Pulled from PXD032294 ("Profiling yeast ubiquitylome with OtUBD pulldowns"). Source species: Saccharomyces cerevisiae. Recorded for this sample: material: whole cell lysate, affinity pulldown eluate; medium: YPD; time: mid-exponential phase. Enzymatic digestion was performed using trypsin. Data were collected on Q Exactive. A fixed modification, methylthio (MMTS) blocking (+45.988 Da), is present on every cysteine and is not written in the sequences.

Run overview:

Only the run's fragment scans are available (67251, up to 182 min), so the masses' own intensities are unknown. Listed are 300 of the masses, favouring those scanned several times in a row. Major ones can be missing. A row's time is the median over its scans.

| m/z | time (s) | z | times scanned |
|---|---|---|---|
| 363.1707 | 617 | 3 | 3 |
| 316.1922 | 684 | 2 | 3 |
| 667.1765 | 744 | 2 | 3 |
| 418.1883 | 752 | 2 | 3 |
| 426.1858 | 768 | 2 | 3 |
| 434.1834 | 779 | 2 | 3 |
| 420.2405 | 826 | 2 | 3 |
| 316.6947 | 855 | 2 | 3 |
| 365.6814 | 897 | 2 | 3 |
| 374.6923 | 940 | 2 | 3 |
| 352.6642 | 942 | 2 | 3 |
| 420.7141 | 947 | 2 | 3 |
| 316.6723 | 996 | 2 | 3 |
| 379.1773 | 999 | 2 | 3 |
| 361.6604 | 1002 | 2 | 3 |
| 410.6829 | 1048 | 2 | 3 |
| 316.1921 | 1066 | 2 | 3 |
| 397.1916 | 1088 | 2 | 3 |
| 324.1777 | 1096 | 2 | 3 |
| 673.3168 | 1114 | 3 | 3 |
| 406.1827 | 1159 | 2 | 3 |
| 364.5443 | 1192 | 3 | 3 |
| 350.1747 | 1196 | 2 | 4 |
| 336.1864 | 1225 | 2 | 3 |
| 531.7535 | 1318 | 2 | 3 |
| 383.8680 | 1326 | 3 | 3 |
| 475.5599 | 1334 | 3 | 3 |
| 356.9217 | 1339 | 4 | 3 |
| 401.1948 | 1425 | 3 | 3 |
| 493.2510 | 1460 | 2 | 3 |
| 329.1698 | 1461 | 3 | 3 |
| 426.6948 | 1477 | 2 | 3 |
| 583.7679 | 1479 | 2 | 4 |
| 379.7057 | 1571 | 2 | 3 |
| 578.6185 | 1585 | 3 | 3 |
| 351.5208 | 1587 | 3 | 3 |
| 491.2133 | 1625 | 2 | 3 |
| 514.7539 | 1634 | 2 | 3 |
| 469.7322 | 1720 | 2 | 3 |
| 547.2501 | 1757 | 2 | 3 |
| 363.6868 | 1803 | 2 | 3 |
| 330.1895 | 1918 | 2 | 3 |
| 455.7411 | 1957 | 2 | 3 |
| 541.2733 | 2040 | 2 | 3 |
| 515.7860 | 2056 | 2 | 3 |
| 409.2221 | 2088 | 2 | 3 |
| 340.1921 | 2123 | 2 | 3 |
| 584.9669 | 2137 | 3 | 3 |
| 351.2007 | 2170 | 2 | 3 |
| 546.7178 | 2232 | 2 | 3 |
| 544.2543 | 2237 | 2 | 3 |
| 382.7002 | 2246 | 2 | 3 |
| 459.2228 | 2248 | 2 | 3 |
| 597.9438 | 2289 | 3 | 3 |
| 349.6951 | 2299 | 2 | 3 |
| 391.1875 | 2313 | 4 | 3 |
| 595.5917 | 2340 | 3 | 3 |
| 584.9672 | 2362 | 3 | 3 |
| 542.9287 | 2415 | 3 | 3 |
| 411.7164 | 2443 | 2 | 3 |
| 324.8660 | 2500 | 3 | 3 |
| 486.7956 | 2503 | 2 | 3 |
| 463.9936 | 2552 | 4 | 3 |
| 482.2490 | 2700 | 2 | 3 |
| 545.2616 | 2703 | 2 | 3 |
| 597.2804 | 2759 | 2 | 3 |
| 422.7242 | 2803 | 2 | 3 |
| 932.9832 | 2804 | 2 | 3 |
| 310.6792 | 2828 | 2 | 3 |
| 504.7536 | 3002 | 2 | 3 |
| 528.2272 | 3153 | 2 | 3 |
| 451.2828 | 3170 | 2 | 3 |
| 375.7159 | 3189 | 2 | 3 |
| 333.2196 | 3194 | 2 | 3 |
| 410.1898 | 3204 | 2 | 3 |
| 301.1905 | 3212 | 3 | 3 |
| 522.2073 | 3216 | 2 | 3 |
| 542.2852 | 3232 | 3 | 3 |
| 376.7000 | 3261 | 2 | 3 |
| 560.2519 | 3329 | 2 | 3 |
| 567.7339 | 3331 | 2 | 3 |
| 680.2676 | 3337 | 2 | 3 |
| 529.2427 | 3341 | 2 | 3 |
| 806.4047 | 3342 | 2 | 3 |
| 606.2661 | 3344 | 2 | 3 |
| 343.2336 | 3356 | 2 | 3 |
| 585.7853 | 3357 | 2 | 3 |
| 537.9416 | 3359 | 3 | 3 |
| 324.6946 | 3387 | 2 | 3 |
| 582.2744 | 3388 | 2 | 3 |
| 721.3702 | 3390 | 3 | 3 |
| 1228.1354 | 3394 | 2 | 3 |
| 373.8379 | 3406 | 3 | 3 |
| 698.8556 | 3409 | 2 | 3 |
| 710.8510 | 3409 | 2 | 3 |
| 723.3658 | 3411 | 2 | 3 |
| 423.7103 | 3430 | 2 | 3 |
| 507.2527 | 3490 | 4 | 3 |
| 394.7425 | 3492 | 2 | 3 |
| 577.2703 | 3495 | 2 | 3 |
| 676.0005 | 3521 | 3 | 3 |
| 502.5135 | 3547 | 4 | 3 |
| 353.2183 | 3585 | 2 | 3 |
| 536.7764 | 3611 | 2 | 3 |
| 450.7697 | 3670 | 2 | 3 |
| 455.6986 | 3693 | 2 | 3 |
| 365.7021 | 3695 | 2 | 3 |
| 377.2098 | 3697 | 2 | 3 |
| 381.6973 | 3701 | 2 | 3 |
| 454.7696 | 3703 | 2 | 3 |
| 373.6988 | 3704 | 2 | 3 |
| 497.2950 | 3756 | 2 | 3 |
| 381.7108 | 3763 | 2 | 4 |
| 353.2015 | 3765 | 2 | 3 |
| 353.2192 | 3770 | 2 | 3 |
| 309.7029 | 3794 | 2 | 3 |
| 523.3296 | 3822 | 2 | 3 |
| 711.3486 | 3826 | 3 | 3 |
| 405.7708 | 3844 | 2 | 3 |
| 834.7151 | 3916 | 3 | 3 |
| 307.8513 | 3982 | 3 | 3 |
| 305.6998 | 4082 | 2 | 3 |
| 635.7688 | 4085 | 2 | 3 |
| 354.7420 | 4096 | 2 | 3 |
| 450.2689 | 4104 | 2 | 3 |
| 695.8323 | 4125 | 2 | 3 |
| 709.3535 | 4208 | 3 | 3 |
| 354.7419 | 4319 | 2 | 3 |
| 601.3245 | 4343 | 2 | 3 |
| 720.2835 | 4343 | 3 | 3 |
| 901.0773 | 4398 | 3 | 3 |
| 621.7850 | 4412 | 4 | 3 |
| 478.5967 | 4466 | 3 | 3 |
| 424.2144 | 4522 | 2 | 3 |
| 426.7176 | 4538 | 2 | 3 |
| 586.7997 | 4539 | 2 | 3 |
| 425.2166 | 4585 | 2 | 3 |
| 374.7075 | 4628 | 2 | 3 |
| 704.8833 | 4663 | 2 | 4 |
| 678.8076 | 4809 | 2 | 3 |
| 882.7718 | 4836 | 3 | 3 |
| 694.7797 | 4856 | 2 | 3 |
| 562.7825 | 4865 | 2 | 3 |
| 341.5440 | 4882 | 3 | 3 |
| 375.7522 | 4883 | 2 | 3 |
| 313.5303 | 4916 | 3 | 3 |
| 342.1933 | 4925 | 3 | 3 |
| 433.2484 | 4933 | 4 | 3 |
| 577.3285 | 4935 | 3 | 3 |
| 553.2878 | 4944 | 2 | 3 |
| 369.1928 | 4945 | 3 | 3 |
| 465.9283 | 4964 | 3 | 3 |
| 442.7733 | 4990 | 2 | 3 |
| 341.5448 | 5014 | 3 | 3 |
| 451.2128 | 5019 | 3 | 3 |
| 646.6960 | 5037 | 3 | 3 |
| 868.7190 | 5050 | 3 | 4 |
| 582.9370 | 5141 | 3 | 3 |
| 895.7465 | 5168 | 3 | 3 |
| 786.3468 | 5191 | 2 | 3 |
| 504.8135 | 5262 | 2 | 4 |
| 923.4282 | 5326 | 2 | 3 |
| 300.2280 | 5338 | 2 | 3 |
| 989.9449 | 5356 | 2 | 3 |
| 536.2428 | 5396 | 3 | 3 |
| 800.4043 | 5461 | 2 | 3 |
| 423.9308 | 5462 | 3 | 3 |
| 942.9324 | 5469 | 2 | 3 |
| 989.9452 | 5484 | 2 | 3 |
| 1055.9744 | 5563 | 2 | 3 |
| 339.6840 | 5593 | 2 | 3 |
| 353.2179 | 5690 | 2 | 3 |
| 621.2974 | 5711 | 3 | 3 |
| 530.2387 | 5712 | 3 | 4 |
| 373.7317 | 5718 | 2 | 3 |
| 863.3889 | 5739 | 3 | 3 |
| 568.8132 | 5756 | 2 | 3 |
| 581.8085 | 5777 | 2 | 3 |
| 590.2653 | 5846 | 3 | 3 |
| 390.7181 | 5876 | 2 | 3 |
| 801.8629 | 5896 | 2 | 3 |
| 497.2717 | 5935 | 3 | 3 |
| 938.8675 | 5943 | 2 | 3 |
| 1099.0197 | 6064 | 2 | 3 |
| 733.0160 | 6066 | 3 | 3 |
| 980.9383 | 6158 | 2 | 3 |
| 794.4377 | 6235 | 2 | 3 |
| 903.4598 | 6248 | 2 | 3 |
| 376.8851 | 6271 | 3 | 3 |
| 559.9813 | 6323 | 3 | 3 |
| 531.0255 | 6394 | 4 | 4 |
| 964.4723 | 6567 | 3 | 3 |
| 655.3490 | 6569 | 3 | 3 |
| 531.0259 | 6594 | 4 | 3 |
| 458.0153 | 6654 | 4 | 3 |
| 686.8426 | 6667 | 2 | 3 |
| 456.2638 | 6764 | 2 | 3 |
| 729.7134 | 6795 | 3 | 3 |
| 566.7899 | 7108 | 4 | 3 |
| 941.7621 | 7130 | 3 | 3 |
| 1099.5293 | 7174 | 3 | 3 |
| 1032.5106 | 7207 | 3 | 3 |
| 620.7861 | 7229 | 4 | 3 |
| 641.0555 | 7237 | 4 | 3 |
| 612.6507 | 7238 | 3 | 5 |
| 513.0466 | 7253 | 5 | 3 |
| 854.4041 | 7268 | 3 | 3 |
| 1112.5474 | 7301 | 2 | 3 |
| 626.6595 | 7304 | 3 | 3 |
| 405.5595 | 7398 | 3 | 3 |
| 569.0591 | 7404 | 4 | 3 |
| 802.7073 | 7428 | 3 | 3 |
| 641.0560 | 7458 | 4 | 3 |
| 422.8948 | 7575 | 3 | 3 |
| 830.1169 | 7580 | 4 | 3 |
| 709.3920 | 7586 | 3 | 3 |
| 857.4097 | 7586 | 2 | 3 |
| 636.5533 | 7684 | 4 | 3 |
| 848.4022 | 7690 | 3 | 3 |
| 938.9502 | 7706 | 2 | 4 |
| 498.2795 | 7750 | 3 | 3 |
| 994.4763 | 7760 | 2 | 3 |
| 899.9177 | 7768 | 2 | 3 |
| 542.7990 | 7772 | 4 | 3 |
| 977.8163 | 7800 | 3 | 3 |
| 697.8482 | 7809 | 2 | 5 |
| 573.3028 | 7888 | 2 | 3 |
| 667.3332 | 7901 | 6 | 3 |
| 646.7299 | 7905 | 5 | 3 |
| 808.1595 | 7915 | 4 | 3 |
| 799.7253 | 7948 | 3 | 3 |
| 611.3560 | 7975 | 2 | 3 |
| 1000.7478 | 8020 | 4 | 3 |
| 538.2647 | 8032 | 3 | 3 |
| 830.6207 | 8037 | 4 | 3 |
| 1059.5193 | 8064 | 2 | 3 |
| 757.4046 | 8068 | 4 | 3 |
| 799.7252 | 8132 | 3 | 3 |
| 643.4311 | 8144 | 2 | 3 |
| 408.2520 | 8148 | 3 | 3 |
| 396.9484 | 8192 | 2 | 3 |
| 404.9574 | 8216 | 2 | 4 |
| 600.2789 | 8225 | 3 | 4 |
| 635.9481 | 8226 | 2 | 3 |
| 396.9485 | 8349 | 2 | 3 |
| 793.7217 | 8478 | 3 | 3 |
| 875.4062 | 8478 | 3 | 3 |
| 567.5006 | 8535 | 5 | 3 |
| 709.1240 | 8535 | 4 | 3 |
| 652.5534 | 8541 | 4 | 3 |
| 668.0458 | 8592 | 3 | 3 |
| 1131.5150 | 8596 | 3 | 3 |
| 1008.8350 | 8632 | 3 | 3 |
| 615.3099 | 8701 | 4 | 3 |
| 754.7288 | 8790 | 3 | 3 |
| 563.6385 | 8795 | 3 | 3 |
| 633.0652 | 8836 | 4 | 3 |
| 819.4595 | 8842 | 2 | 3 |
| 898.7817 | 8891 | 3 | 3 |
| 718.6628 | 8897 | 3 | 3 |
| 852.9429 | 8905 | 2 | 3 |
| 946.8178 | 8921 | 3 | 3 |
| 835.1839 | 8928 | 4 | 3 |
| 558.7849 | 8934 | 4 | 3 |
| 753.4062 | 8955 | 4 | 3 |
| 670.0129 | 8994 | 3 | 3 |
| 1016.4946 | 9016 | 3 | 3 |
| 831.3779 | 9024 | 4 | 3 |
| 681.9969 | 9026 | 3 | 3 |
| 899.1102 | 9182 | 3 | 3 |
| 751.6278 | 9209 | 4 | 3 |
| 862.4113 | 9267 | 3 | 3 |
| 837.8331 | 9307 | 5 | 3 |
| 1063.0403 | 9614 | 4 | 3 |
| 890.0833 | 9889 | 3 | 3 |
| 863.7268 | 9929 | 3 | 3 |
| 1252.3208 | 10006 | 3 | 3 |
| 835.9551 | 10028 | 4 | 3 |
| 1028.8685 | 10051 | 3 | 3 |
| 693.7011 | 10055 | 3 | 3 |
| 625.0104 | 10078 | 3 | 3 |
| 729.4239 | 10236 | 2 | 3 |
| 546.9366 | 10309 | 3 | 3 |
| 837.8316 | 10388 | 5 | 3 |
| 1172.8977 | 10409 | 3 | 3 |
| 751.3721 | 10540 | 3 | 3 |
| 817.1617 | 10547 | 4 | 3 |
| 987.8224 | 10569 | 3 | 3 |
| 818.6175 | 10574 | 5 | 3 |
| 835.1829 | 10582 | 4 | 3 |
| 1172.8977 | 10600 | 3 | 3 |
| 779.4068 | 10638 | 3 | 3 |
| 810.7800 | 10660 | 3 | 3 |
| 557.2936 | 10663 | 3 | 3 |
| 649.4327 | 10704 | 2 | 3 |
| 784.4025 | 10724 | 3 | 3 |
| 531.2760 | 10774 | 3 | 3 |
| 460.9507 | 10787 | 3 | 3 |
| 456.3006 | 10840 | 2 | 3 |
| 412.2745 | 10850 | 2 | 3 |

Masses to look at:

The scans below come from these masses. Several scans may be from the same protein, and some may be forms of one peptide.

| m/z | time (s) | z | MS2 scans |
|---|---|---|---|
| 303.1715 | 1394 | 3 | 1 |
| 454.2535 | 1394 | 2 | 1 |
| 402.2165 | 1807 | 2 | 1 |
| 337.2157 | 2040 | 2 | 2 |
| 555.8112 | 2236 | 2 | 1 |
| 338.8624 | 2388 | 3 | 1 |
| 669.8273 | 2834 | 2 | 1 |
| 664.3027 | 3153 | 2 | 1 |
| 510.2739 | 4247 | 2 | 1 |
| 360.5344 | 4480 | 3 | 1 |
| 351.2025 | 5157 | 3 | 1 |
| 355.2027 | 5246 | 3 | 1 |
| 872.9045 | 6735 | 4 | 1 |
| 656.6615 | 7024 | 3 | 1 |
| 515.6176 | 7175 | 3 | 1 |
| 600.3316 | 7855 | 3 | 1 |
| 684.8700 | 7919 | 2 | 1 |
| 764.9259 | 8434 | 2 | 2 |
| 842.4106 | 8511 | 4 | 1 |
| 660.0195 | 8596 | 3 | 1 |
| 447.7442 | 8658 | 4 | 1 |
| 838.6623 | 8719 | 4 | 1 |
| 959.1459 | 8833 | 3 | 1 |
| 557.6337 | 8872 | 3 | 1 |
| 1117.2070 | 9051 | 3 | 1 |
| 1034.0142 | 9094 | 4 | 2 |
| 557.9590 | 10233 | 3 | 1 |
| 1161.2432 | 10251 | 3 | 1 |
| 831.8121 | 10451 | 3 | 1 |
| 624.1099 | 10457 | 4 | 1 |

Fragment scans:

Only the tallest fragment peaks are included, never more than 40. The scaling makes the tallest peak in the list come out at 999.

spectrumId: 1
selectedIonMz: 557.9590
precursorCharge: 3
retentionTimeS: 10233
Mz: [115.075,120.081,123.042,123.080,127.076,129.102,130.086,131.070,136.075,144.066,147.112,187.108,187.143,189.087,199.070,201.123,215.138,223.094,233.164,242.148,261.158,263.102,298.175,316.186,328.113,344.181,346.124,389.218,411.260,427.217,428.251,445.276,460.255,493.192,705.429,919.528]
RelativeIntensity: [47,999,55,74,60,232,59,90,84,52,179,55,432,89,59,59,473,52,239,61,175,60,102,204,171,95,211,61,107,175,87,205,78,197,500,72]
Best hit: DTEFLFDVFIQAVK
Chance of being right: 0.90
Peaks accounted for: 120.081 [imm. F] | 705.429 [y6+] | 233.164 [internal-FL-CO] | 129.102 [y1-H2O+] | 346.124 [b3+] | 445.276 [y4+] | 493.192 [b4+] | 147.112 [y1+] | 261.158 [internal-FL] | 328.113 [b3-H2O+] | 189.087 [a2+] | 428.251 [y4-NH3+] | 460.255 [internal-FIQA] | 919.528 [y8+] | 242.148 [internal-IQ] | 389.218 [internal-FIQ] | 263.102 [internal-FD] | 199.070 [b2-H2O+] | 130.086 [y1-NH3+]

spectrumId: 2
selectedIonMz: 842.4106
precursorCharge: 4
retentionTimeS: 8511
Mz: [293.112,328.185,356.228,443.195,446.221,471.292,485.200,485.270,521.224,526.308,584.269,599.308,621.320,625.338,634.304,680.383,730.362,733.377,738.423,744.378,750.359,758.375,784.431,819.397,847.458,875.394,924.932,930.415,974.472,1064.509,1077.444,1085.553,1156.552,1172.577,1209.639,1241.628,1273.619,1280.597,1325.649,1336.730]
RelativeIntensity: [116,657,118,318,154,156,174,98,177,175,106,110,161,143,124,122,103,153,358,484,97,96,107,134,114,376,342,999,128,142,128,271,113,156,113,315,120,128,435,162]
Best hit: VLDIYEIENSSGVVVSM[+15.9949]GGQTSNNIAM[+15.9949]TLHR
Chance of being right: 0.90
Peaks accounted for: 328.185 [b3+] | 744.378 [y6+] | 875.394 [y16++] | 924.932 [y17++] | 1085.553 [y9+] | 521.224 [internal-DIYE] | 526.308 [y4+] | 1172.577 [y10+] | 733.377 [b6+] | 974.472 [y18++] | 680.383 [y6-CH4SO+] | 1273.619 [y11+] | 758.375 [y14++]

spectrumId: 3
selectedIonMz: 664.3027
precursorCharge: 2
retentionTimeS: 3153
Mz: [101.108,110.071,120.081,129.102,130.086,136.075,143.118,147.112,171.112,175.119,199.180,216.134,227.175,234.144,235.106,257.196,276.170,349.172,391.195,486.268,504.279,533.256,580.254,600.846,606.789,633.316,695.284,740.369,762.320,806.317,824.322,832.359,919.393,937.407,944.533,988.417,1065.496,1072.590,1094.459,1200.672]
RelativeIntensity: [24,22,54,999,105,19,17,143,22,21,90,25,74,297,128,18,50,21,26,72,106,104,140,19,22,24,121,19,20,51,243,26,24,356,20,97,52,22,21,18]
Best hit: DFKLEDSGSDSK
Chance of being right: 0.99
Peaks accounted for: 129.102 [y1-H2O+] | 937.407 [y9+] | 234.144 [y2+] | 824.322 [y8+] | 147.112 [y1+] | 580.254 [y6+] | 235.106 [a2+] | 695.284 [y7+] | 504.279 [b4+] | 130.086 [y1-NH3+] | 533.256 [y10++] | 486.268 [b4-H2O+] | 120.081 [imm. F] | 1065.496 [y10+] | 806.317 [y8-H2O+] | 276.170 [internal-FK] | 391.195 [b3+] | 216.134 [y2-H2O+] | 633.316 [b5+] | 919.393 [y9-H2O+] | 101.108 [imm. K] | 606.789 [y11++] | 349.172 [y3+] | 1094.459 [b10+]

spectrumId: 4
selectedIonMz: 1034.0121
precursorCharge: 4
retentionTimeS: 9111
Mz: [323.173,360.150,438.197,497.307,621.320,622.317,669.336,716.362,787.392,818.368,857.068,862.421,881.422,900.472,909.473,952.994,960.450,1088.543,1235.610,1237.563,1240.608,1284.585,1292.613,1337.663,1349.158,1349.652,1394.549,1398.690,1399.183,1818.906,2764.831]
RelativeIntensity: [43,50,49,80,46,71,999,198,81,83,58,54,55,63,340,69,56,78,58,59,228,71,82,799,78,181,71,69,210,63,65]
Best hit: N[+0.9840]GELVMHVVSEHVENAGVHSGDATLIVPPQDLAPETVDR
Chance of being right: 0.45
Other contenders: NGELVMHVVSEHVEN[+0.9840]AGVHSGDATLIVPPQDLAPETVDR 0.10; other 0.45
Too few site-determining ions to place the modification firmly.
Peaks accounted for (first sequence): 669.336 [y12++] | 1337.663 [y12+] | 909.473 [y17-NH3++] | 1240.608 [y11+] | 1399.183 [b27++ M+1] | 716.362 [y6+] | 1349.652 [b26++ M+1] | 1292.613 [b25++] | 787.392 [y7+] | 1349.158 [b26++] | 622.317 [internal-PPQDLA] | 1398.690 [b27++] | 900.472 [y8+] | 881.422 [b8+] | 438.197 [internal-PPQD] | 323.173 [internal-PPQ]

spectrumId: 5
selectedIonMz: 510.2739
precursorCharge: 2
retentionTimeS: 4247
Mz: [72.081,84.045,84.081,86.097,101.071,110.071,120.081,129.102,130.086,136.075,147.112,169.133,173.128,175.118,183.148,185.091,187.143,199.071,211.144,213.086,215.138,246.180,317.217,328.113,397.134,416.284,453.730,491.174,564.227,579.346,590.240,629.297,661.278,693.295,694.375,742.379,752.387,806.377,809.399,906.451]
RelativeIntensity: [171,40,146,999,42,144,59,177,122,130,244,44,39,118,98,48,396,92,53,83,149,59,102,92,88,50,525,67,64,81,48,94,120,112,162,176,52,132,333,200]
Best hit: LPDDYVAVK
Chance of being right: 0.99
Peaks accounted for: 86.097 [imm. L/I] | 453.730 [y8++] | 809.399 [y7+] | 147.112 [y1+] | 906.451 [y8+] | 129.102 [y1-H2O+] | 72.081 [imm. V] | 694.375 [y6+] | 84.081 [imm. K-NH3] | 136.075 [imm. Y] | 130.086 [y1-NH3+] | 661.278 [internal-PDDYVA] | 317.217 [y3+] | 183.148 [a2+] | 328.113 [internal-PDD] | 213.086 [internal-PD] | 579.346 [y5+] | 491.174 [internal-PDDY] | 246.180 [y2+] | 211.144 [b2+] | 416.284 [y4+] | 185.091 [internal-PD-CO] | 590.240 [internal-PDDYV]

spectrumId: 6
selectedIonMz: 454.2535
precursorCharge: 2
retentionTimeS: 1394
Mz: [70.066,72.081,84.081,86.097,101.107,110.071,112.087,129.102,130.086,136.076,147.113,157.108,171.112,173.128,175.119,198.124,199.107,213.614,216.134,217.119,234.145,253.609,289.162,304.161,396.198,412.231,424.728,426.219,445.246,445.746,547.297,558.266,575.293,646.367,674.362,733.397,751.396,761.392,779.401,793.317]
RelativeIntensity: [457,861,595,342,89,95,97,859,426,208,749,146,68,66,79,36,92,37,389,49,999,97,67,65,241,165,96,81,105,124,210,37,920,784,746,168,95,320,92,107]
Best hit: RPASYVSK
Chance of being right: 0.99
Peaks accounted for: 234.145 [y2+] | 575.293 [b5+] | 72.081 [imm. V] | 129.102 [y1-H2O+] | 646.367 [a6+] | 147.113 [y1+] | 674.362 [b6+] | 84.081 [imm. K-NH3] | 70.066 [imm. P] | 130.086 [y1-NH3+] | 216.134 [y2-H2O+] | 761.392 [b7+] | 547.297 [a5+] | 136.076 [imm. Y] | 733.397 [a7+] | 412.231 [b4+] | 445.246 [p-H2O++] | 112.087 [imm. R-NH3] | 751.396 [y7+] | 101.107 [imm. K] | 217.119 [y2-NH3+] | 558.266 [b5-NH3+]

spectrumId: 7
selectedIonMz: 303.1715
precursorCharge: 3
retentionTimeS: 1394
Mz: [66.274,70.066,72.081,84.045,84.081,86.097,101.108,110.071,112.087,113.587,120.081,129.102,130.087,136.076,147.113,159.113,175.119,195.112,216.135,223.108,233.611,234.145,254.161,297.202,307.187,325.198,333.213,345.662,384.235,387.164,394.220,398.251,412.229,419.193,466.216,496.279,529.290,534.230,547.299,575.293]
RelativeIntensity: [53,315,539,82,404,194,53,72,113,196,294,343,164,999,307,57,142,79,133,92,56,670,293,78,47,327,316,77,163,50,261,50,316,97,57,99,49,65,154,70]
Same neutral mass as scan 6, in a different charge state and at about the same time. Recurring here: scan 6's b4+, b5+, y1+ and y2+.
Best hit: RPASYVSK
Chance of being right: 0.99
Peaks accounted for: 136.076 [imm. Y] | 234.145 [y2+] | 72.081 [imm. V] | 84.081 [imm. K-NH3] | 129.102 [y1-H2O+] | 325.198 [b3+] | 333.213 [y3+] | 412.229 [b4+] | 70.066 [imm. P] | 147.113 [y1+] | 254.161 [b2+] | 394.220 [b4-H2O+] | 130.087 [y1-NH3+] | 384.235 [a4+] | 547.299 [a5+] | 216.135 [y2-H2O+] | 112.087 [imm. R-NH3] | 496.279 [y4+] | 419.193 [internal-PASY] | 297.202 [a3+] | 575.293 [b5+] | 101.108 [imm. K] | 307.187 [b3-H2O+]

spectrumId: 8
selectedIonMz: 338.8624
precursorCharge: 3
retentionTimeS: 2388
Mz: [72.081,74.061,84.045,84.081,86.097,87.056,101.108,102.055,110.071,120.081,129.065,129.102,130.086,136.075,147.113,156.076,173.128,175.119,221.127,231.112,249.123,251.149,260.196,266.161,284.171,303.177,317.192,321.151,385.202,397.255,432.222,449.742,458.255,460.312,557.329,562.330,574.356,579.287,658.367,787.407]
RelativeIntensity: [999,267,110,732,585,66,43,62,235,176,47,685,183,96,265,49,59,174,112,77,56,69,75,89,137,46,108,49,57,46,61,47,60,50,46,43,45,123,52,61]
Best hit: VKEFNLHK
Chance of being right: 0.99
Peaks accounted for: 72.081 [imm. V] | 84.081 [imm. K-NH3] | 129.102 [y1-H2O+] | 86.097 [imm. L/I] | 74.061 [y1++] | 147.113 [y1+] | 110.071 [imm. H] | 130.086 [y1-NH3+] | 120.081 [imm. F] | 284.171 [y2+] | 84.045 [imm. E-H2O] | 266.161 [y2-H2O+] | 251.149 [internal-LH] | 87.056 [imm. N] | 102.055 [imm. E] | 787.407 [y6+] | 458.255 [y7++] | 385.202 [y6-H2O++] | 658.367 [y5+] | 449.742 [y7-NH3++] | 397.255 [y3+] | 101.108 [imm. K]

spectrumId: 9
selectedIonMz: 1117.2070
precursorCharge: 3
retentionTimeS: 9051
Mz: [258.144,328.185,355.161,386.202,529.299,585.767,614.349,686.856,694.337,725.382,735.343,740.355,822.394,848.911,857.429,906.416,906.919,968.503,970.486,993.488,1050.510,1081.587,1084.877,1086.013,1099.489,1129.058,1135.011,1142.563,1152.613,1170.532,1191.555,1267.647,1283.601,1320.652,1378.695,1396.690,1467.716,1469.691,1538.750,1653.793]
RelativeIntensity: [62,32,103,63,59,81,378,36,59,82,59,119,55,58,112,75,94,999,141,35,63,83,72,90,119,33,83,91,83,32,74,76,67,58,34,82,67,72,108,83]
Best hit: RRFS[+79.9663]ITEEAIADNLDAAEDAIPEQPLEQK
Chance of being right: 0.85
Other contenders: other 0.15
Peaks accounted for: 968.503 [y8+] | 614.349 [y5+] | 740.355 [b5+] | 1099.489 [b8+] | 857.429 [b15-H3PO4++] | 1538.750 [y14+] | 355.161 [internal-PEQ] | 906.919 [b15++ M+1] | 1142.563 [b21-H3PO4++] | 1086.013 [b20-H3PO4++] | 1081.587 [y9+] | 1135.011 [b20++] | 1152.613 [y10+] | 1653.793 [y15+] | 1396.690 [y12+] | 725.382 [y6-NH3+] | 585.767 [b9++] | 1267.647 [y11+] | 906.416 [b15++] | 1191.555 [b21++] | 1469.691 [b12+] | 1283.601 [b10+] | 1467.716 [y13+] | 386.202 [y3-H2O+] | 1050.510 [b19-H3PO4++] | 258.144 [y2-NH3+] | 694.337 [internal-PEQPLE] | 529.299 [b4-H3PO4+] | 735.343 [b12++] | 848.911 [b14++] | 1378.695 [y12-H2O+] | 1170.532 [b9+]

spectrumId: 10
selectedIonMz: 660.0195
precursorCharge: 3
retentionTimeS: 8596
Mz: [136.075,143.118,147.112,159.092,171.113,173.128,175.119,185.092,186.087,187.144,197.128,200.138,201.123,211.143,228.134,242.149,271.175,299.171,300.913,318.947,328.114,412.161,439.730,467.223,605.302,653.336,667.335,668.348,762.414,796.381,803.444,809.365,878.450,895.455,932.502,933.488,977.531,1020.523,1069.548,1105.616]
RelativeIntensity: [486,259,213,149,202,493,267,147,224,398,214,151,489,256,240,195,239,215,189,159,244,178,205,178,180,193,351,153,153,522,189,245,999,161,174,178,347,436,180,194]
Best hit: LPDDYVAVKVPQFSFPR
Chance of being right: 0.90
Peaks accounted for: 878.450 [y7+] | 136.075 [imm. Y] | 977.531 [y8+] | 175.119 [y1+] | 211.143 [b2+] | 328.114 [internal-PDD] | 439.730 [y7++] | 1105.616 [y9+] | 653.336 [y5+]

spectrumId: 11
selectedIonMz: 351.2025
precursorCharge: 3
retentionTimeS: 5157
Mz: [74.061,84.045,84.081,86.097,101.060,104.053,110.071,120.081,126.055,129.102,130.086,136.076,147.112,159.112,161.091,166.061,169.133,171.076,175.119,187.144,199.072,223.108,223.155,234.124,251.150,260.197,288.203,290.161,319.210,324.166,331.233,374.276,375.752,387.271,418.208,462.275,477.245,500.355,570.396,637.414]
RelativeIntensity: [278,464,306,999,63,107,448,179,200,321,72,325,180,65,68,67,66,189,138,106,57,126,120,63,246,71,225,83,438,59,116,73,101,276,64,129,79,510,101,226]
Best hit: SKGGFIMALK
Chance of being right: 0.80
Other contenders: other 0.20
Peaks accounted for: 86.097 [imm. L/I] | 129.102 [y1-H2O+] | 84.081 [imm. K-NH3] | 74.061 [y1++] | 147.112 [y1+] | 120.081 [imm. F] | 462.275 [y4+] | 331.233 [y3+] | 104.053 [imm. M] | 477.245 [b5+] | 130.086 [y1-NH3+] | 260.197 [y2+]

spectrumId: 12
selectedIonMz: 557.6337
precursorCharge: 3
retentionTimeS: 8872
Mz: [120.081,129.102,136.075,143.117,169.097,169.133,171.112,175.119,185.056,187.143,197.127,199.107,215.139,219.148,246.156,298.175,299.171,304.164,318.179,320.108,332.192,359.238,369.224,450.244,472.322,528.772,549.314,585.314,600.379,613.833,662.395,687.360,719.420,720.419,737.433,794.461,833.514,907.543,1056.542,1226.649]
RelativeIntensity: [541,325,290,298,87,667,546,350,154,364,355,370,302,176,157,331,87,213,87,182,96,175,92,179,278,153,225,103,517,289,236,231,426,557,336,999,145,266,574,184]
Best hit: TPVFGICLGHQLIAR
Chance of being right: 0.99
Peaks accounted for: 794.461 [y7+] | 169.133 [internal-PV-CO] | 1056.542 [y9+] | 720.419 [y6-NH3+] | 171.112 [a2+] | 120.081 [imm. F] | 600.379 [y5+] | 199.107 [b2+] | 197.127 [internal-PV] | 175.119 [y1+] | 737.433 [y6+] | 298.175 [b3+] | 613.833 [y11++] | 472.322 [y4+] | 907.543 [y8+] | 687.360 [y12++] | 304.164 [internal-VFG] | 1226.649 [y11+] | 320.108 [internal-GIC] | 359.238 [y3+] | 246.156 [y2+] | 528.772 [y9++] | 585.314 [y10++] | 369.224 [y6++] | 318.179 [internal-FGI]

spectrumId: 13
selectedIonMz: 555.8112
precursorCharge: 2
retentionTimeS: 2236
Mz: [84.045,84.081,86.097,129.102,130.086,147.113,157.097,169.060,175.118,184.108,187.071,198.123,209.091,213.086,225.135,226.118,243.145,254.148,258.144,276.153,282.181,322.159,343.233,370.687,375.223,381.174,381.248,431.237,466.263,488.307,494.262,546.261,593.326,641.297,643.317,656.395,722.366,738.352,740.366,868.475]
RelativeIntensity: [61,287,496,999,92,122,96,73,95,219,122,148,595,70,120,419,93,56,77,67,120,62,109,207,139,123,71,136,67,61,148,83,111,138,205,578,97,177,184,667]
Best hit: NKPDPAIVEK
Chance of being right: 0.99
Peaks accounted for: 129.102 [y1-H2O+] | 868.475 [y8+] | 656.395 [y6+] | 86.097 [imm. L/I] | 226.118 [b2-NH3+] | 84.081 [imm. K-NH3] | 494.262 [internal-PDPAI] | 375.223 [y3+] | 381.174 [internal-PDPA] | 147.113 [y1+] | 225.135 [b2-H2O+] | 282.181 [internal-PAI] | 593.326 [internal-PDPAIV] | 243.145 [b2+] | 130.086 [y1-NH3+] | 258.144 [y2-H2O+] | 381.248 [internal-PAIV] | 276.153 [y2+] | 488.307 [y4+] | 84.045 [imm. E-H2O]

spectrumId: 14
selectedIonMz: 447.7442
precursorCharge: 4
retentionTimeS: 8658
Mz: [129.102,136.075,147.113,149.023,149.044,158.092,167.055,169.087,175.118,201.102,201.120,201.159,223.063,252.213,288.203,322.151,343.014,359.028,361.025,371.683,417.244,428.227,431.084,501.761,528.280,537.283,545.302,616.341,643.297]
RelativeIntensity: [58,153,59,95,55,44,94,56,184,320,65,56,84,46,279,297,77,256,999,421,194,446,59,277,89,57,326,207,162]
Best hit: RSDFHVLFAVAQELR
Chance of being right: 0.99
Peaks accounted for: 428.227 [b7++] | 371.683 [b6++] | 545.302 [y4+] | 322.151 [b5++] | 288.203 [y2+] | 501.761 [b8++] | 616.341 [y5+] | 417.244 [y3+] | 175.118 [y1+] | 643.297 [b5+] | 528.280 [y4-NH3+] | 537.283 [b9++] | 158.092 [y1-NH3+]

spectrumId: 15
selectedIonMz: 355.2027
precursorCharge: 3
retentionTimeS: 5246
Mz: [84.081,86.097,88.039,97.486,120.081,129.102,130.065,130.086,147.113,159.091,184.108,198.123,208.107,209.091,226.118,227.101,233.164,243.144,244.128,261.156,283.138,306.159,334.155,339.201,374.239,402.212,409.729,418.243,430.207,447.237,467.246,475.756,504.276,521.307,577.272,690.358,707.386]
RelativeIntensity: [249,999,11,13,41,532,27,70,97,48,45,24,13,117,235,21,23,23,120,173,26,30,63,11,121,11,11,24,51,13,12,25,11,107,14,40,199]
Best hit: IDKWFLNK
Chance of being right: 0.99
Peaks accounted for: 86.097 [imm. L/I] | 129.102 [y1-H2O+] | 84.081 [imm. K-NH3] | 707.386 [y5+] | 261.156 [y2+] | 374.239 [y3+] | 244.128 [y2-NH3+] | 521.307 [y4+] | 147.113 [y1+] | 130.086 [y1-NH3+] | 334.155 [internal-WF] | 430.207 [internal-DKW] | 159.091 [imm. W] | 120.081 [imm. F] | 690.358 [b5+] | 306.159 [internal-WF-CO] | 475.756 [y7++] | 418.243 [y6++] | 243.144 [y2-H2O+] | 577.272 [internal-DKWF] | 447.237 [internal-WFL] | 467.246 [y7-NH3++] | 409.729 [y6-NH3++] | 339.201 [b3-H2O+] | 504.276 [y4-NH3+] | 88.039 [imm. D]

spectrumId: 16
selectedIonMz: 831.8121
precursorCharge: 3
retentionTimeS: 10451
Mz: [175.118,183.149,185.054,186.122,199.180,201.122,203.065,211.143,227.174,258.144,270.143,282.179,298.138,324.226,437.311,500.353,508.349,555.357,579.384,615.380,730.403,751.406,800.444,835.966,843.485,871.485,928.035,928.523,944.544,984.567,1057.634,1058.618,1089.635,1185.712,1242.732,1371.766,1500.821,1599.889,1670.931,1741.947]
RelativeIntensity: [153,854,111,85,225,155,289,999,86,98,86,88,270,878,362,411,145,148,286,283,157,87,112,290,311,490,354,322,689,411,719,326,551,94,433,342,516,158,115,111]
Best hit: DSLPLLLAAVEEGKLTIDDIVLR
Chance of being right: 0.99
Peaks accounted for: 211.143 [internal-LP] | 324.226 [internal-LPL] | 183.149 [internal-LP-CO] | 1057.634 [y9+] | 944.544 [y8+] | 1089.635 [y20++] | 1500.821 [y13+] | 871.485 [y16++] | 1242.732 [y11+] | 984.567 [y18++] | 500.353 [y4+] | 437.311 [internal-LPLL] | 928.035 [y17++] | 1371.766 [y12+] | 843.485 [y7+] | 835.966 [y15++] | 203.065 [b2+] | 579.384 [internal-PLLLAA] | 615.380 [y5+] | 298.138 [b3-H2O+] | 199.180 [internal-LL-CO] | 1599.889 [y14+] | 730.403 [y6+] | 201.122 [internal-SL] | 175.118 [y1+] | 508.349 [internal-PLLLA] | 1670.931 [y15+] | 800.444 [y14++] | 185.054 [b2-H2O+] | 1741.947 [y16+] | 1185.712 [y10+] | 227.174 [internal-LL] | 186.122 [internal-GK]

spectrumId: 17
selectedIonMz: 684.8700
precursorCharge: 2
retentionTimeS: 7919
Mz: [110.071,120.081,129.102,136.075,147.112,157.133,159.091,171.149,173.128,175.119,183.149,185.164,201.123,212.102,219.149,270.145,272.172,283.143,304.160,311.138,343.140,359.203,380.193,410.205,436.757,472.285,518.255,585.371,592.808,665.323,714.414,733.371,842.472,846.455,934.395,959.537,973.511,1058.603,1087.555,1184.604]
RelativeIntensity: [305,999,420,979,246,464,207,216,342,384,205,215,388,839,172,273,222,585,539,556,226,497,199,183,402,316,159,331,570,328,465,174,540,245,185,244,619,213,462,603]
Best hit: AIPNMQELLSPR
Chance of being right: 0.99
Peaks accounted for: 973.511 [y8+] | 1184.604 [y10+] | 592.808 [y10++] | 842.472 [y7+] | 359.203 [y3+] | 714.414 [y6+] | 157.133 [a2+] | 1087.555 [y9+] | 175.119 [y1+] | 585.371 [y5+] | 472.285 [y4+] | 343.140 [internal-PNM] | 272.172 [y2+]

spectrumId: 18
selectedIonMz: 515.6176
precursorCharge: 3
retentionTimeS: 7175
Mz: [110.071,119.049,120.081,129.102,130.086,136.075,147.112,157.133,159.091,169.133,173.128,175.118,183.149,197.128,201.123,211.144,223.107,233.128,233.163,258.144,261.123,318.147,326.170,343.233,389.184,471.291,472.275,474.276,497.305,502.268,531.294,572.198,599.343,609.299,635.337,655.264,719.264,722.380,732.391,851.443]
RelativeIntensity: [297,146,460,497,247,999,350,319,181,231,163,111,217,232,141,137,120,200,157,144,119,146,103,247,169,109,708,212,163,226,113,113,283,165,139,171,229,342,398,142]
Best hit: AIM[+15.9949]GLPLTPYPVEK
Chance of being right: 0.90
Peaks accounted for: 136.075 [imm. Y] | 472.275 [y4+] | 129.102 [y1-H2O+] | 732.391 [y6+] | 147.112 [y1+] | 157.133 [a2+] | 130.086 [y1-NH3+] | 502.268 [b5+] | 474.276 [a5+] | 389.184 [b4+] | 318.147 [internal-IM[+15.9949]G] | 258.144 [y2-H2O+] | 635.337 [y5+] | 326.170 [internal-PVE]

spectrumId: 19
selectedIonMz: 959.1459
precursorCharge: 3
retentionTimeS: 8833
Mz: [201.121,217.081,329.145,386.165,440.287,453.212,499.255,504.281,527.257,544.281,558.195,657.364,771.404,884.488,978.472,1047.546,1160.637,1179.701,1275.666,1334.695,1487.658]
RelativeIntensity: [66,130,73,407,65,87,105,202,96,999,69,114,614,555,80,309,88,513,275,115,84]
Best hit: SEYSLTQHLANNEIDLYINLPSANR
Chance of being right: 0.90
Peaks accounted for: 544.281 [y5+] | 771.404 [y7+] | 884.488 [y8+] | 1047.546 [y9+] | 1275.666 [y11+] | 504.281 [internal-LYIN] | 217.081 [b2+] | 657.364 [y6+] | 527.257 [y5-NH3+] | 1160.637 [y10+] | 1487.658 [b13+] | 201.121 [internal-SL]

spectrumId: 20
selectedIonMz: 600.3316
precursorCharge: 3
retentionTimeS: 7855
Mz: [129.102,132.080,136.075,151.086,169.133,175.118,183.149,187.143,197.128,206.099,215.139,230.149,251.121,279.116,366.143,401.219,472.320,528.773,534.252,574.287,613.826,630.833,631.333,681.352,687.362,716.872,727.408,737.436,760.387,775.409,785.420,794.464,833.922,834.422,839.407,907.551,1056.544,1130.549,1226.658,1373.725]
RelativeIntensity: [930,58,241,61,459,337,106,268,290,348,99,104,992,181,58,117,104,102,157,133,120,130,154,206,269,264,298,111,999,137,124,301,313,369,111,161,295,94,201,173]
Compared with scan 12, the neutral mass is about 128.09 Da heavier. Recurring here: that scan's y6+, y7+, y8+, y9+, y9++, y11+, y11++ and y12++.
Best hit: KTPVFGICLGHQLIAR
Chance of being right: 0.99
Peaks accounted for: 175.118 [y1+] | 794.464 [y7+] | 1056.544 [y9+] | 687.362 [y12++] | 1226.658 [y11+] | 1373.725 [y12+] | 907.551 [y8+] | 785.420 [y14++] | 613.826 [y11++] | 401.219 [internal-PVFG] | 737.436 [y6+] | 230.149 [b2+] | 472.320 [y4+] | 528.773 [y9++]

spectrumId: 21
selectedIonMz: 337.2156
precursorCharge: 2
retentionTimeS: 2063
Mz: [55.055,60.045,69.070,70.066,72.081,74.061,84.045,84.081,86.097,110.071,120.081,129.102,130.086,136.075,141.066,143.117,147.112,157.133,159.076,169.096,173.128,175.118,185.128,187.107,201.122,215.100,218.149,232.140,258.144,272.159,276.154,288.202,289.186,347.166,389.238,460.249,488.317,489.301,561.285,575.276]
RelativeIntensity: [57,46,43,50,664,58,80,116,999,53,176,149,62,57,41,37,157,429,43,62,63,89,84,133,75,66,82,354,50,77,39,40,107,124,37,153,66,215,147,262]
Best hit: AITVAAK
Chance of being right: 0.50
Other contenders: other 0.50
Peaks accounted for: 86.097 [imm. L/I] | 72.081 [imm. V] | 157.133 [a2+] | 489.301 [y5+] | 147.112 [y1+] | 129.102 [y1-H2O+] | 84.081 [imm. K-NH3] | 289.186 [y3+] | 185.128 [b2+] | 218.149 [y2+] | 272.159 [y3-NH3+] | 201.122 [y2-NH3+] | 130.086 [y1-NH3+] | 74.061 [imm. T]

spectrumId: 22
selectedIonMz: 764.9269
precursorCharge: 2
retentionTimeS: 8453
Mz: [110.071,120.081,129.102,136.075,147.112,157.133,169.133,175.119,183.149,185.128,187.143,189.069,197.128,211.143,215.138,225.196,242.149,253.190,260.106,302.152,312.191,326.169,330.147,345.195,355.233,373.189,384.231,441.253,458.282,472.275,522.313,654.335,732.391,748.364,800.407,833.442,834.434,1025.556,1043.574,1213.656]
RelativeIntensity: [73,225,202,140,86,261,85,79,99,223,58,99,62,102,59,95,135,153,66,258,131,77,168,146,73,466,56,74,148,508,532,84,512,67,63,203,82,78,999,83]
Compared with scan 18, this peptide measures about 15.99 Da lighter. Recurring here: that scan's y1+, y4+ and y6+. Shifted by that mass: scan 18's b4+ to 373.189.
Best hit: AIMGLPLTPYPVEK
Chance of being right: 0.98
Peaks accounted for: 1043.574 [y9+] | 732.391 [y6+] | 472.275 [y4+] | 373.189 [b4+] | 157.133 [a2+] | 302.152 [internal-IMG] | 185.128 [b2+] | 833.442 [y7+] | 129.102 [y1-H2O+] | 345.195 [a4+] | 136.075 [imm. Y] | 312.191 [internal-PLT] | 211.143 [internal-LP] | 189.069 [internal-MG] | 183.149 [internal-LP-CO] | 147.112 [y1+] | 169.133 [internal-PV-CO] | 1025.556 [y9-H2O+] | 326.169 [internal-PVE] | 197.128 [internal-PV] | 215.138 [internal-LT] | 187.143 [internal-LT-CO]

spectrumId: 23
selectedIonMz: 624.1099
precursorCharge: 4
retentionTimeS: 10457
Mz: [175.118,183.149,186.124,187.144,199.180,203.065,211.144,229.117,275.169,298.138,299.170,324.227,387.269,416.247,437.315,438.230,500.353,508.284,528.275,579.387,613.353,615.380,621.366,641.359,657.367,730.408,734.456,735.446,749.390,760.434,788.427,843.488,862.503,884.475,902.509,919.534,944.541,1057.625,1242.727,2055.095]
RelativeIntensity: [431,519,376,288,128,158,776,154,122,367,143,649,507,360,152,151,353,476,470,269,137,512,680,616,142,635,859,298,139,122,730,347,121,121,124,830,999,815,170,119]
Same neutral mass as scan 16, at another charge and at about the same time. Shared peaks include that scan's y1+, y4+, y5+, y6+, y7+, y8+, y9+ and y11+.
Best hit: DSLPLLLAAVEEGKLTIDDIVLR
Chance of being right: 0.90
Peaks accounted for: 944.541 [y8+] | 1057.625 [y9+] | 211.144 [internal-LP] | 621.366 [b6-H2O+] | 324.227 [internal-LPL] | 730.408 [y6+] | 183.149 [internal-LP-CO] | 615.380 [y5+] | 387.269 [y3+] | 175.118 [y1+] | 186.124 [internal-GK] | 298.138 [b3-H2O+] | 500.353 [y4+] | 843.488 [y7+] | 579.387 [internal-PLLLAA] | 1242.727 [y11+] | 203.065 [b2+] | 229.117 [internal-VE] | 613.353 [y11-NH3++]

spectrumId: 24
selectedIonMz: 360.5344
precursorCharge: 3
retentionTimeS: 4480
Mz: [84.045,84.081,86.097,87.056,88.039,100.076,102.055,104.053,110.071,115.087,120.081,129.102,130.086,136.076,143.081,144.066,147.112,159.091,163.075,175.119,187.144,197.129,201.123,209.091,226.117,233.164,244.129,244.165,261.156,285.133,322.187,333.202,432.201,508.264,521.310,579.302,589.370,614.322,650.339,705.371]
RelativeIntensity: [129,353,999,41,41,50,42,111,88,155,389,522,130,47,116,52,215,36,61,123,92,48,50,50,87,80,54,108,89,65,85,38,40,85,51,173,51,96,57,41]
Best hit: IDKW[+15.9949]FLNK
Chance of being right: 0.40
Other contenders: other 0.60
Peaks accounted for: 86.097 [imm. L/I] | 129.102 [y1-H2O+] | 120.081 [imm. F] | 84.081 [imm. K-NH3] | 147.112 [y1+] | 130.086 [y1-NH3+] | 261.156 [y2+] | 244.129 [y2-NH3+] | 521.310 [y4+] | 201.123 [a2+] | 87.056 [imm. N] | 88.039 [imm. D] | 159.091 [imm. W]

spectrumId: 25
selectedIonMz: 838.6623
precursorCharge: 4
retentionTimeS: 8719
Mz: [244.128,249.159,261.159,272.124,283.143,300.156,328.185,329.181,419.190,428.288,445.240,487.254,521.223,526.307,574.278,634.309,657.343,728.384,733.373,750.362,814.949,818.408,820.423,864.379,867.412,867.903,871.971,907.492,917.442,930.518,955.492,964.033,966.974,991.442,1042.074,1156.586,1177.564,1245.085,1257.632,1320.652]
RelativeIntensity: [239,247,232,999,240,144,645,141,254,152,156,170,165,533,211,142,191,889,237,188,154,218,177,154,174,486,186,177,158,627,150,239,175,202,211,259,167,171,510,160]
Best hit: VLDIYEIENSSGVVVSM[+15.9949]GGQTSNNIAMTLHR isolated at M+1
Chance of being right: 0.35
Other contenders: VLDIYEIEN[+0.9840]SSGVVVSM[+15.9949]GGQTSNNIAMTLHR 0.30; VLDIYEIENSSGVVVSM[+15.9949]GGQ[+0.9840]TSNNIAMTLHR 0.15; other 0.20
Peaks accounted for (first sequence): 728.384 [y6+] | 328.185 [b3+] | 526.307 [y4+] | 1257.632 [y11+] | 1156.586 [y10+] | 244.128 [internal-SGV] | 733.373 [b6+] | 657.343 [y5+] | 750.362 [y14++] | 867.412 [y16++] | 521.223 [internal-DIYE] | 329.181 [y5++]

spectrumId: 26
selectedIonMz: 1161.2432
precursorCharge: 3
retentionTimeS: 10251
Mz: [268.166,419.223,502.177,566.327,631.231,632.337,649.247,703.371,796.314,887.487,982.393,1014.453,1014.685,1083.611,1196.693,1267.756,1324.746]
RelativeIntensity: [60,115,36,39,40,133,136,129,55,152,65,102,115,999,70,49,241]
Best hit: EDQEFFWNNLDSIDAFSVGALPVALANVTGNK
Chance of being right: 0.90
Peaks accounted for: 1083.611 [y11+] | 1324.746 [y14+] | 887.487 [y9+] | 649.247 [b5+] | 632.337 [y6+] | 703.371 [y7+] | 419.223 [y4+] | 1196.693 [y12+] | 982.393 [b7+] | 268.166 [internal-PVA] | 796.314 [b6+] | 631.231 [b5-H2O+] | 566.327 [internal-PVALAN] | 502.177 [b4+]

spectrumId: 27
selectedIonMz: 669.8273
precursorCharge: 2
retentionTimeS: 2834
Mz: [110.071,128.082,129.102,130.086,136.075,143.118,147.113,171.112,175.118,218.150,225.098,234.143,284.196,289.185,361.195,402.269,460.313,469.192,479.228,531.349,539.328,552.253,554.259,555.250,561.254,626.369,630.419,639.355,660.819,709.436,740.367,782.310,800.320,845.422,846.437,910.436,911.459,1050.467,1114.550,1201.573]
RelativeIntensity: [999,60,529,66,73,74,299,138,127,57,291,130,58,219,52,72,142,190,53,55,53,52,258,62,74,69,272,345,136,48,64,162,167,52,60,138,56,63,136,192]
Best hit: HSEEMSVHIAAK
Chance of being right: 0.99
Peaks accounted for: 110.071 [imm. H] | 129.102 [y1-H2O+] | 147.113 [y1+] | 225.098 [b2+] | 289.185 [y3+] | 1201.573 [y11+] | 469.192 [b8++] | 800.320 [b7+] | 782.310 [b7-H2O+] | 660.819 [p-H2O++] | 1114.550 [y10+] | 561.254 [b10++] | 402.269 [y4+] | 130.086 [y1-NH3+] | 1050.467 [b9+] | 218.150 [y2+] | 539.328 [y5+] | 552.253 [b10-H2O++]

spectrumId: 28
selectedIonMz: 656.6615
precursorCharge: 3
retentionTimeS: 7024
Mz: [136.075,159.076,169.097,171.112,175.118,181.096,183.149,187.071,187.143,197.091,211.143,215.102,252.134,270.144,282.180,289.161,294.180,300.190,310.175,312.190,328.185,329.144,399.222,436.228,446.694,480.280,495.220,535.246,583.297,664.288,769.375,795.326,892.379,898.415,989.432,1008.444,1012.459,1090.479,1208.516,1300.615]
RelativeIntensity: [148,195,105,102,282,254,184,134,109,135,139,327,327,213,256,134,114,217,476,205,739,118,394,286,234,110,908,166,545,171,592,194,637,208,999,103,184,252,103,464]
Best hit: [+42.0106]-ATIAPTAPITPPMESTGDR
Chance of being right: 0.99
Peaks accounted for: 989.432 [y9+] | 495.220 [y9++] | 328.185 [b3+] | 892.379 [y8+] | 310.175 [b3-H2O+] | 1300.615 [y12+] | 399.222 [b4+] | 215.102 [b2+] | 252.134 [internal-APT-H2O] | 175.118 [y1+] | 282.180 [internal-IAP] | 1090.479 [y10+] | 446.694 [y8++] | 300.190 [a3+] | 270.144 [internal-APT] | 312.190 [internal-PIT] | 159.076 [internal-TG] | 795.326 [y7+] | 183.149 [internal-PI-CO] | 664.288 [y6+] | 535.246 [y5+] | 211.143 [internal-PI] | 197.091 [b2-H2O+] | 294.180 [internal-PIT-H2O] | 480.280 [internal-PTAPI] | 169.097 [internal-AP]

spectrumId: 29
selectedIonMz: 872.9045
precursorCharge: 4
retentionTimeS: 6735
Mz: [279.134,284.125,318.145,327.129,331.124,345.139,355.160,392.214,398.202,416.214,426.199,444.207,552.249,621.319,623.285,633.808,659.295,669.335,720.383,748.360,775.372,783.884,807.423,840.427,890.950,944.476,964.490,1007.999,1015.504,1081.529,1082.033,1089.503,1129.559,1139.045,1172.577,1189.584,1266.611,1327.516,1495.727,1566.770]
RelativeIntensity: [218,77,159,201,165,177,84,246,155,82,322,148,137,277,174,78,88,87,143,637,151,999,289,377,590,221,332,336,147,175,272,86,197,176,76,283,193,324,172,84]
Best hit: AAN[+0.9840]SVSQDSSYTDFSFTIAGTAHNAHSVTQSASK
Chance of being right: 0.95
Peaks accounted for: 783.884 [y16++] | 748.360 [y15++] | 890.950 [y18++] | 840.427 [y17++] | 1007.999 [y20++] | 964.490 [y19++] | 1327.516 [b13+] | 426.199 [b5-H2O+] | 807.423 [y8+] | 1189.584 [y23++] | 621.319 [y6+] | 1082.033 [y21++ M+1] | 392.214 [y4+] | 944.476 [y9+] | 327.129 [b4-H2O+] | 1129.559 [y11+] | 1266.611 [y12+] | 345.139 [b4+] | 1139.045 [y22++] | 1081.529 [y21++] | 1495.727 [y15+] | 331.124 [internal-SQD] | 775.372 [y16-NH3++] | 444.207 [b5+] | 1015.504 [y10+] | 720.383 [y7+] | 659.295 [b7+] | 669.335 [y13++] | 1566.770 [y16+] | 416.214 [a5+] | 633.808 [y12++]

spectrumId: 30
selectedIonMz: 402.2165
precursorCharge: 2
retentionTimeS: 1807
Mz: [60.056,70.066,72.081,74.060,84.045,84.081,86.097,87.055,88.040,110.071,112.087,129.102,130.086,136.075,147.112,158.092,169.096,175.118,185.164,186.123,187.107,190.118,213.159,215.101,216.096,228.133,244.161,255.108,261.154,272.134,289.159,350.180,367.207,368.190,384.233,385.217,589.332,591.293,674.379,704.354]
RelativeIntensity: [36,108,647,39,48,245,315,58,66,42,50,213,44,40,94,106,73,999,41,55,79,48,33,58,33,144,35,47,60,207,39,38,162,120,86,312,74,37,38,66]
Best hit: VDTNLNK
Chance of being right: 0.98
Peaks accounted for: 72.081 [imm. V] | 86.097 [imm. L/I] | 84.081 [imm. K-NH3] | 129.102 [y1-H2O+] | 147.112 [y1+] | 187.107 [a2+] | 589.332 [y5+] | 704.354 [y6+] | 88.040 [imm. D] | 261.154 [y2+] | 87.055 [imm. N] | 215.101 [b2+] | 130.086 [y1-NH3+] | 74.060 [imm. T]

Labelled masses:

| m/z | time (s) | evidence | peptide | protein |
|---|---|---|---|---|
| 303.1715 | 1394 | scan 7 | RPASYVSK | URA2 |
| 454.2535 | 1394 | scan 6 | RPASYVSK | URA2 |
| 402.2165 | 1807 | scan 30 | VDTNLNK | AIM9 |
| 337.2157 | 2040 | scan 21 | AITVAAK (uncertain) | LAT1, if the peptide is right |
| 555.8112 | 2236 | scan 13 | NKPDPAIVEK | RNR2 |
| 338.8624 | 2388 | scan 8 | VKEFNLHK | IDP1 |
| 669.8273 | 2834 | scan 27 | HSEEMSVHIAAK | URA2 |
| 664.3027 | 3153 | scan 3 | DFKLEDSGSDSK | LAT1 |
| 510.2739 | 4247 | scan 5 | LPDDYVAVK | URA2 |
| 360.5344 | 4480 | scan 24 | IDKW[+15.9949]FLNK (only a guess) | URA2, if the peptide is right |
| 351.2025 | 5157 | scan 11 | SKGGFIMALK (uncertain) | IDP1, if the peptide is right |
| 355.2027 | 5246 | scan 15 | IDKWFLNK | URA2 |
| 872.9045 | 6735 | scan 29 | AAN[+0.9840]SVSQDSSYTDFSFTIAGTAHNAHSVTQSASK | URA2 |
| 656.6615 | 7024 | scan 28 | [+42.0106]-ATIAPTAPITPPMESTGDR | URA2 |
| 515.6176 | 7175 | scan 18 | AIM[+15.9949]GLPLTPYPVEK | URA2 |
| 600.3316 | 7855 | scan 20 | KTPVFGICLGHQLIAR | URA2 |
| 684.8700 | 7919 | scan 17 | AIPNMQELLSPR | AIM9 |
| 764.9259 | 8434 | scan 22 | AIMGLPLTPYPVEK | URA2 |
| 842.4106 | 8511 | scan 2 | VLDIYEIENSSGVVVSM[+15.9949]GGQTSNNIAM[+15.9949]TLHR | URA2 |
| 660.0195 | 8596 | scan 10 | LPDDYVAVKVPQFSFPR | URA2 |
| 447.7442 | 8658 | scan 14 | RSDFHVLFAVAQELR | URA2 |
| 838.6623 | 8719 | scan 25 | VLDIYEIENSSGVVVSM[+15.9949]GGQTSNNIAMTLHR isolated at M+1 (modification uncertain) | URA2 |
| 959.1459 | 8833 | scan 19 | SEYSLTQHLANNEIDLYINLPSANR | URA2 |
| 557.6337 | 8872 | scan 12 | TPVFGICLGHQLIAR | URA2 |
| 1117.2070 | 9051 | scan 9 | RRFS[+79.9663]ITEEAIADNLDAAEDAIPEQPLEQK | URA2 |
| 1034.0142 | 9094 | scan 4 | N[+0.9840]GELVMHVVSEHVENAGVHSGDATLIVPPQDLAPETVDR (only a guess) | URA2, if the peptide is right |
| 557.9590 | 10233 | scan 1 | DTEFLFDVFIQAVK | URA2 |
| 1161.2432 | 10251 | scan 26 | EDQEFFWNNLDSIDAFSVGALPVALANVTGNK | URA2 |
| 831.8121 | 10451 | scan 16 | DSLPLLLAAVEEGKLTIDDIVLR | URA2 |
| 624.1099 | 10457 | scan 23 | DSLPLLLAAVEEGKLTIDDIVLR | URA2 |

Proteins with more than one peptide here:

- Scans 1, 2, 5, 6, 7, 9, 10, 12, 14, 15, 16, 18, 19, 20, 22, 23, 25, 26, 27, 28 and 29: 17 peptides of Multifunctional protein URA2 (URA2, P07259). These scans cover residues 2-20, 295-310, 395-408, 878-885, 1046-1076, 1288-1318, 1422-1446, 1449-1456, 1565-1598, 1702-1733, 1742-1764, 1854-1882, 1921-1935 and 2012-2023 of its 2214 residues. Scans 4 and 24 may belong here too.
- Scans 17 and 30: 2 peptides of Altered inheritance of mitochondria protein 9, mitochondrial (AIM9, P40053). These scans cover residues 158-164 and 401-412 of its 627 residues.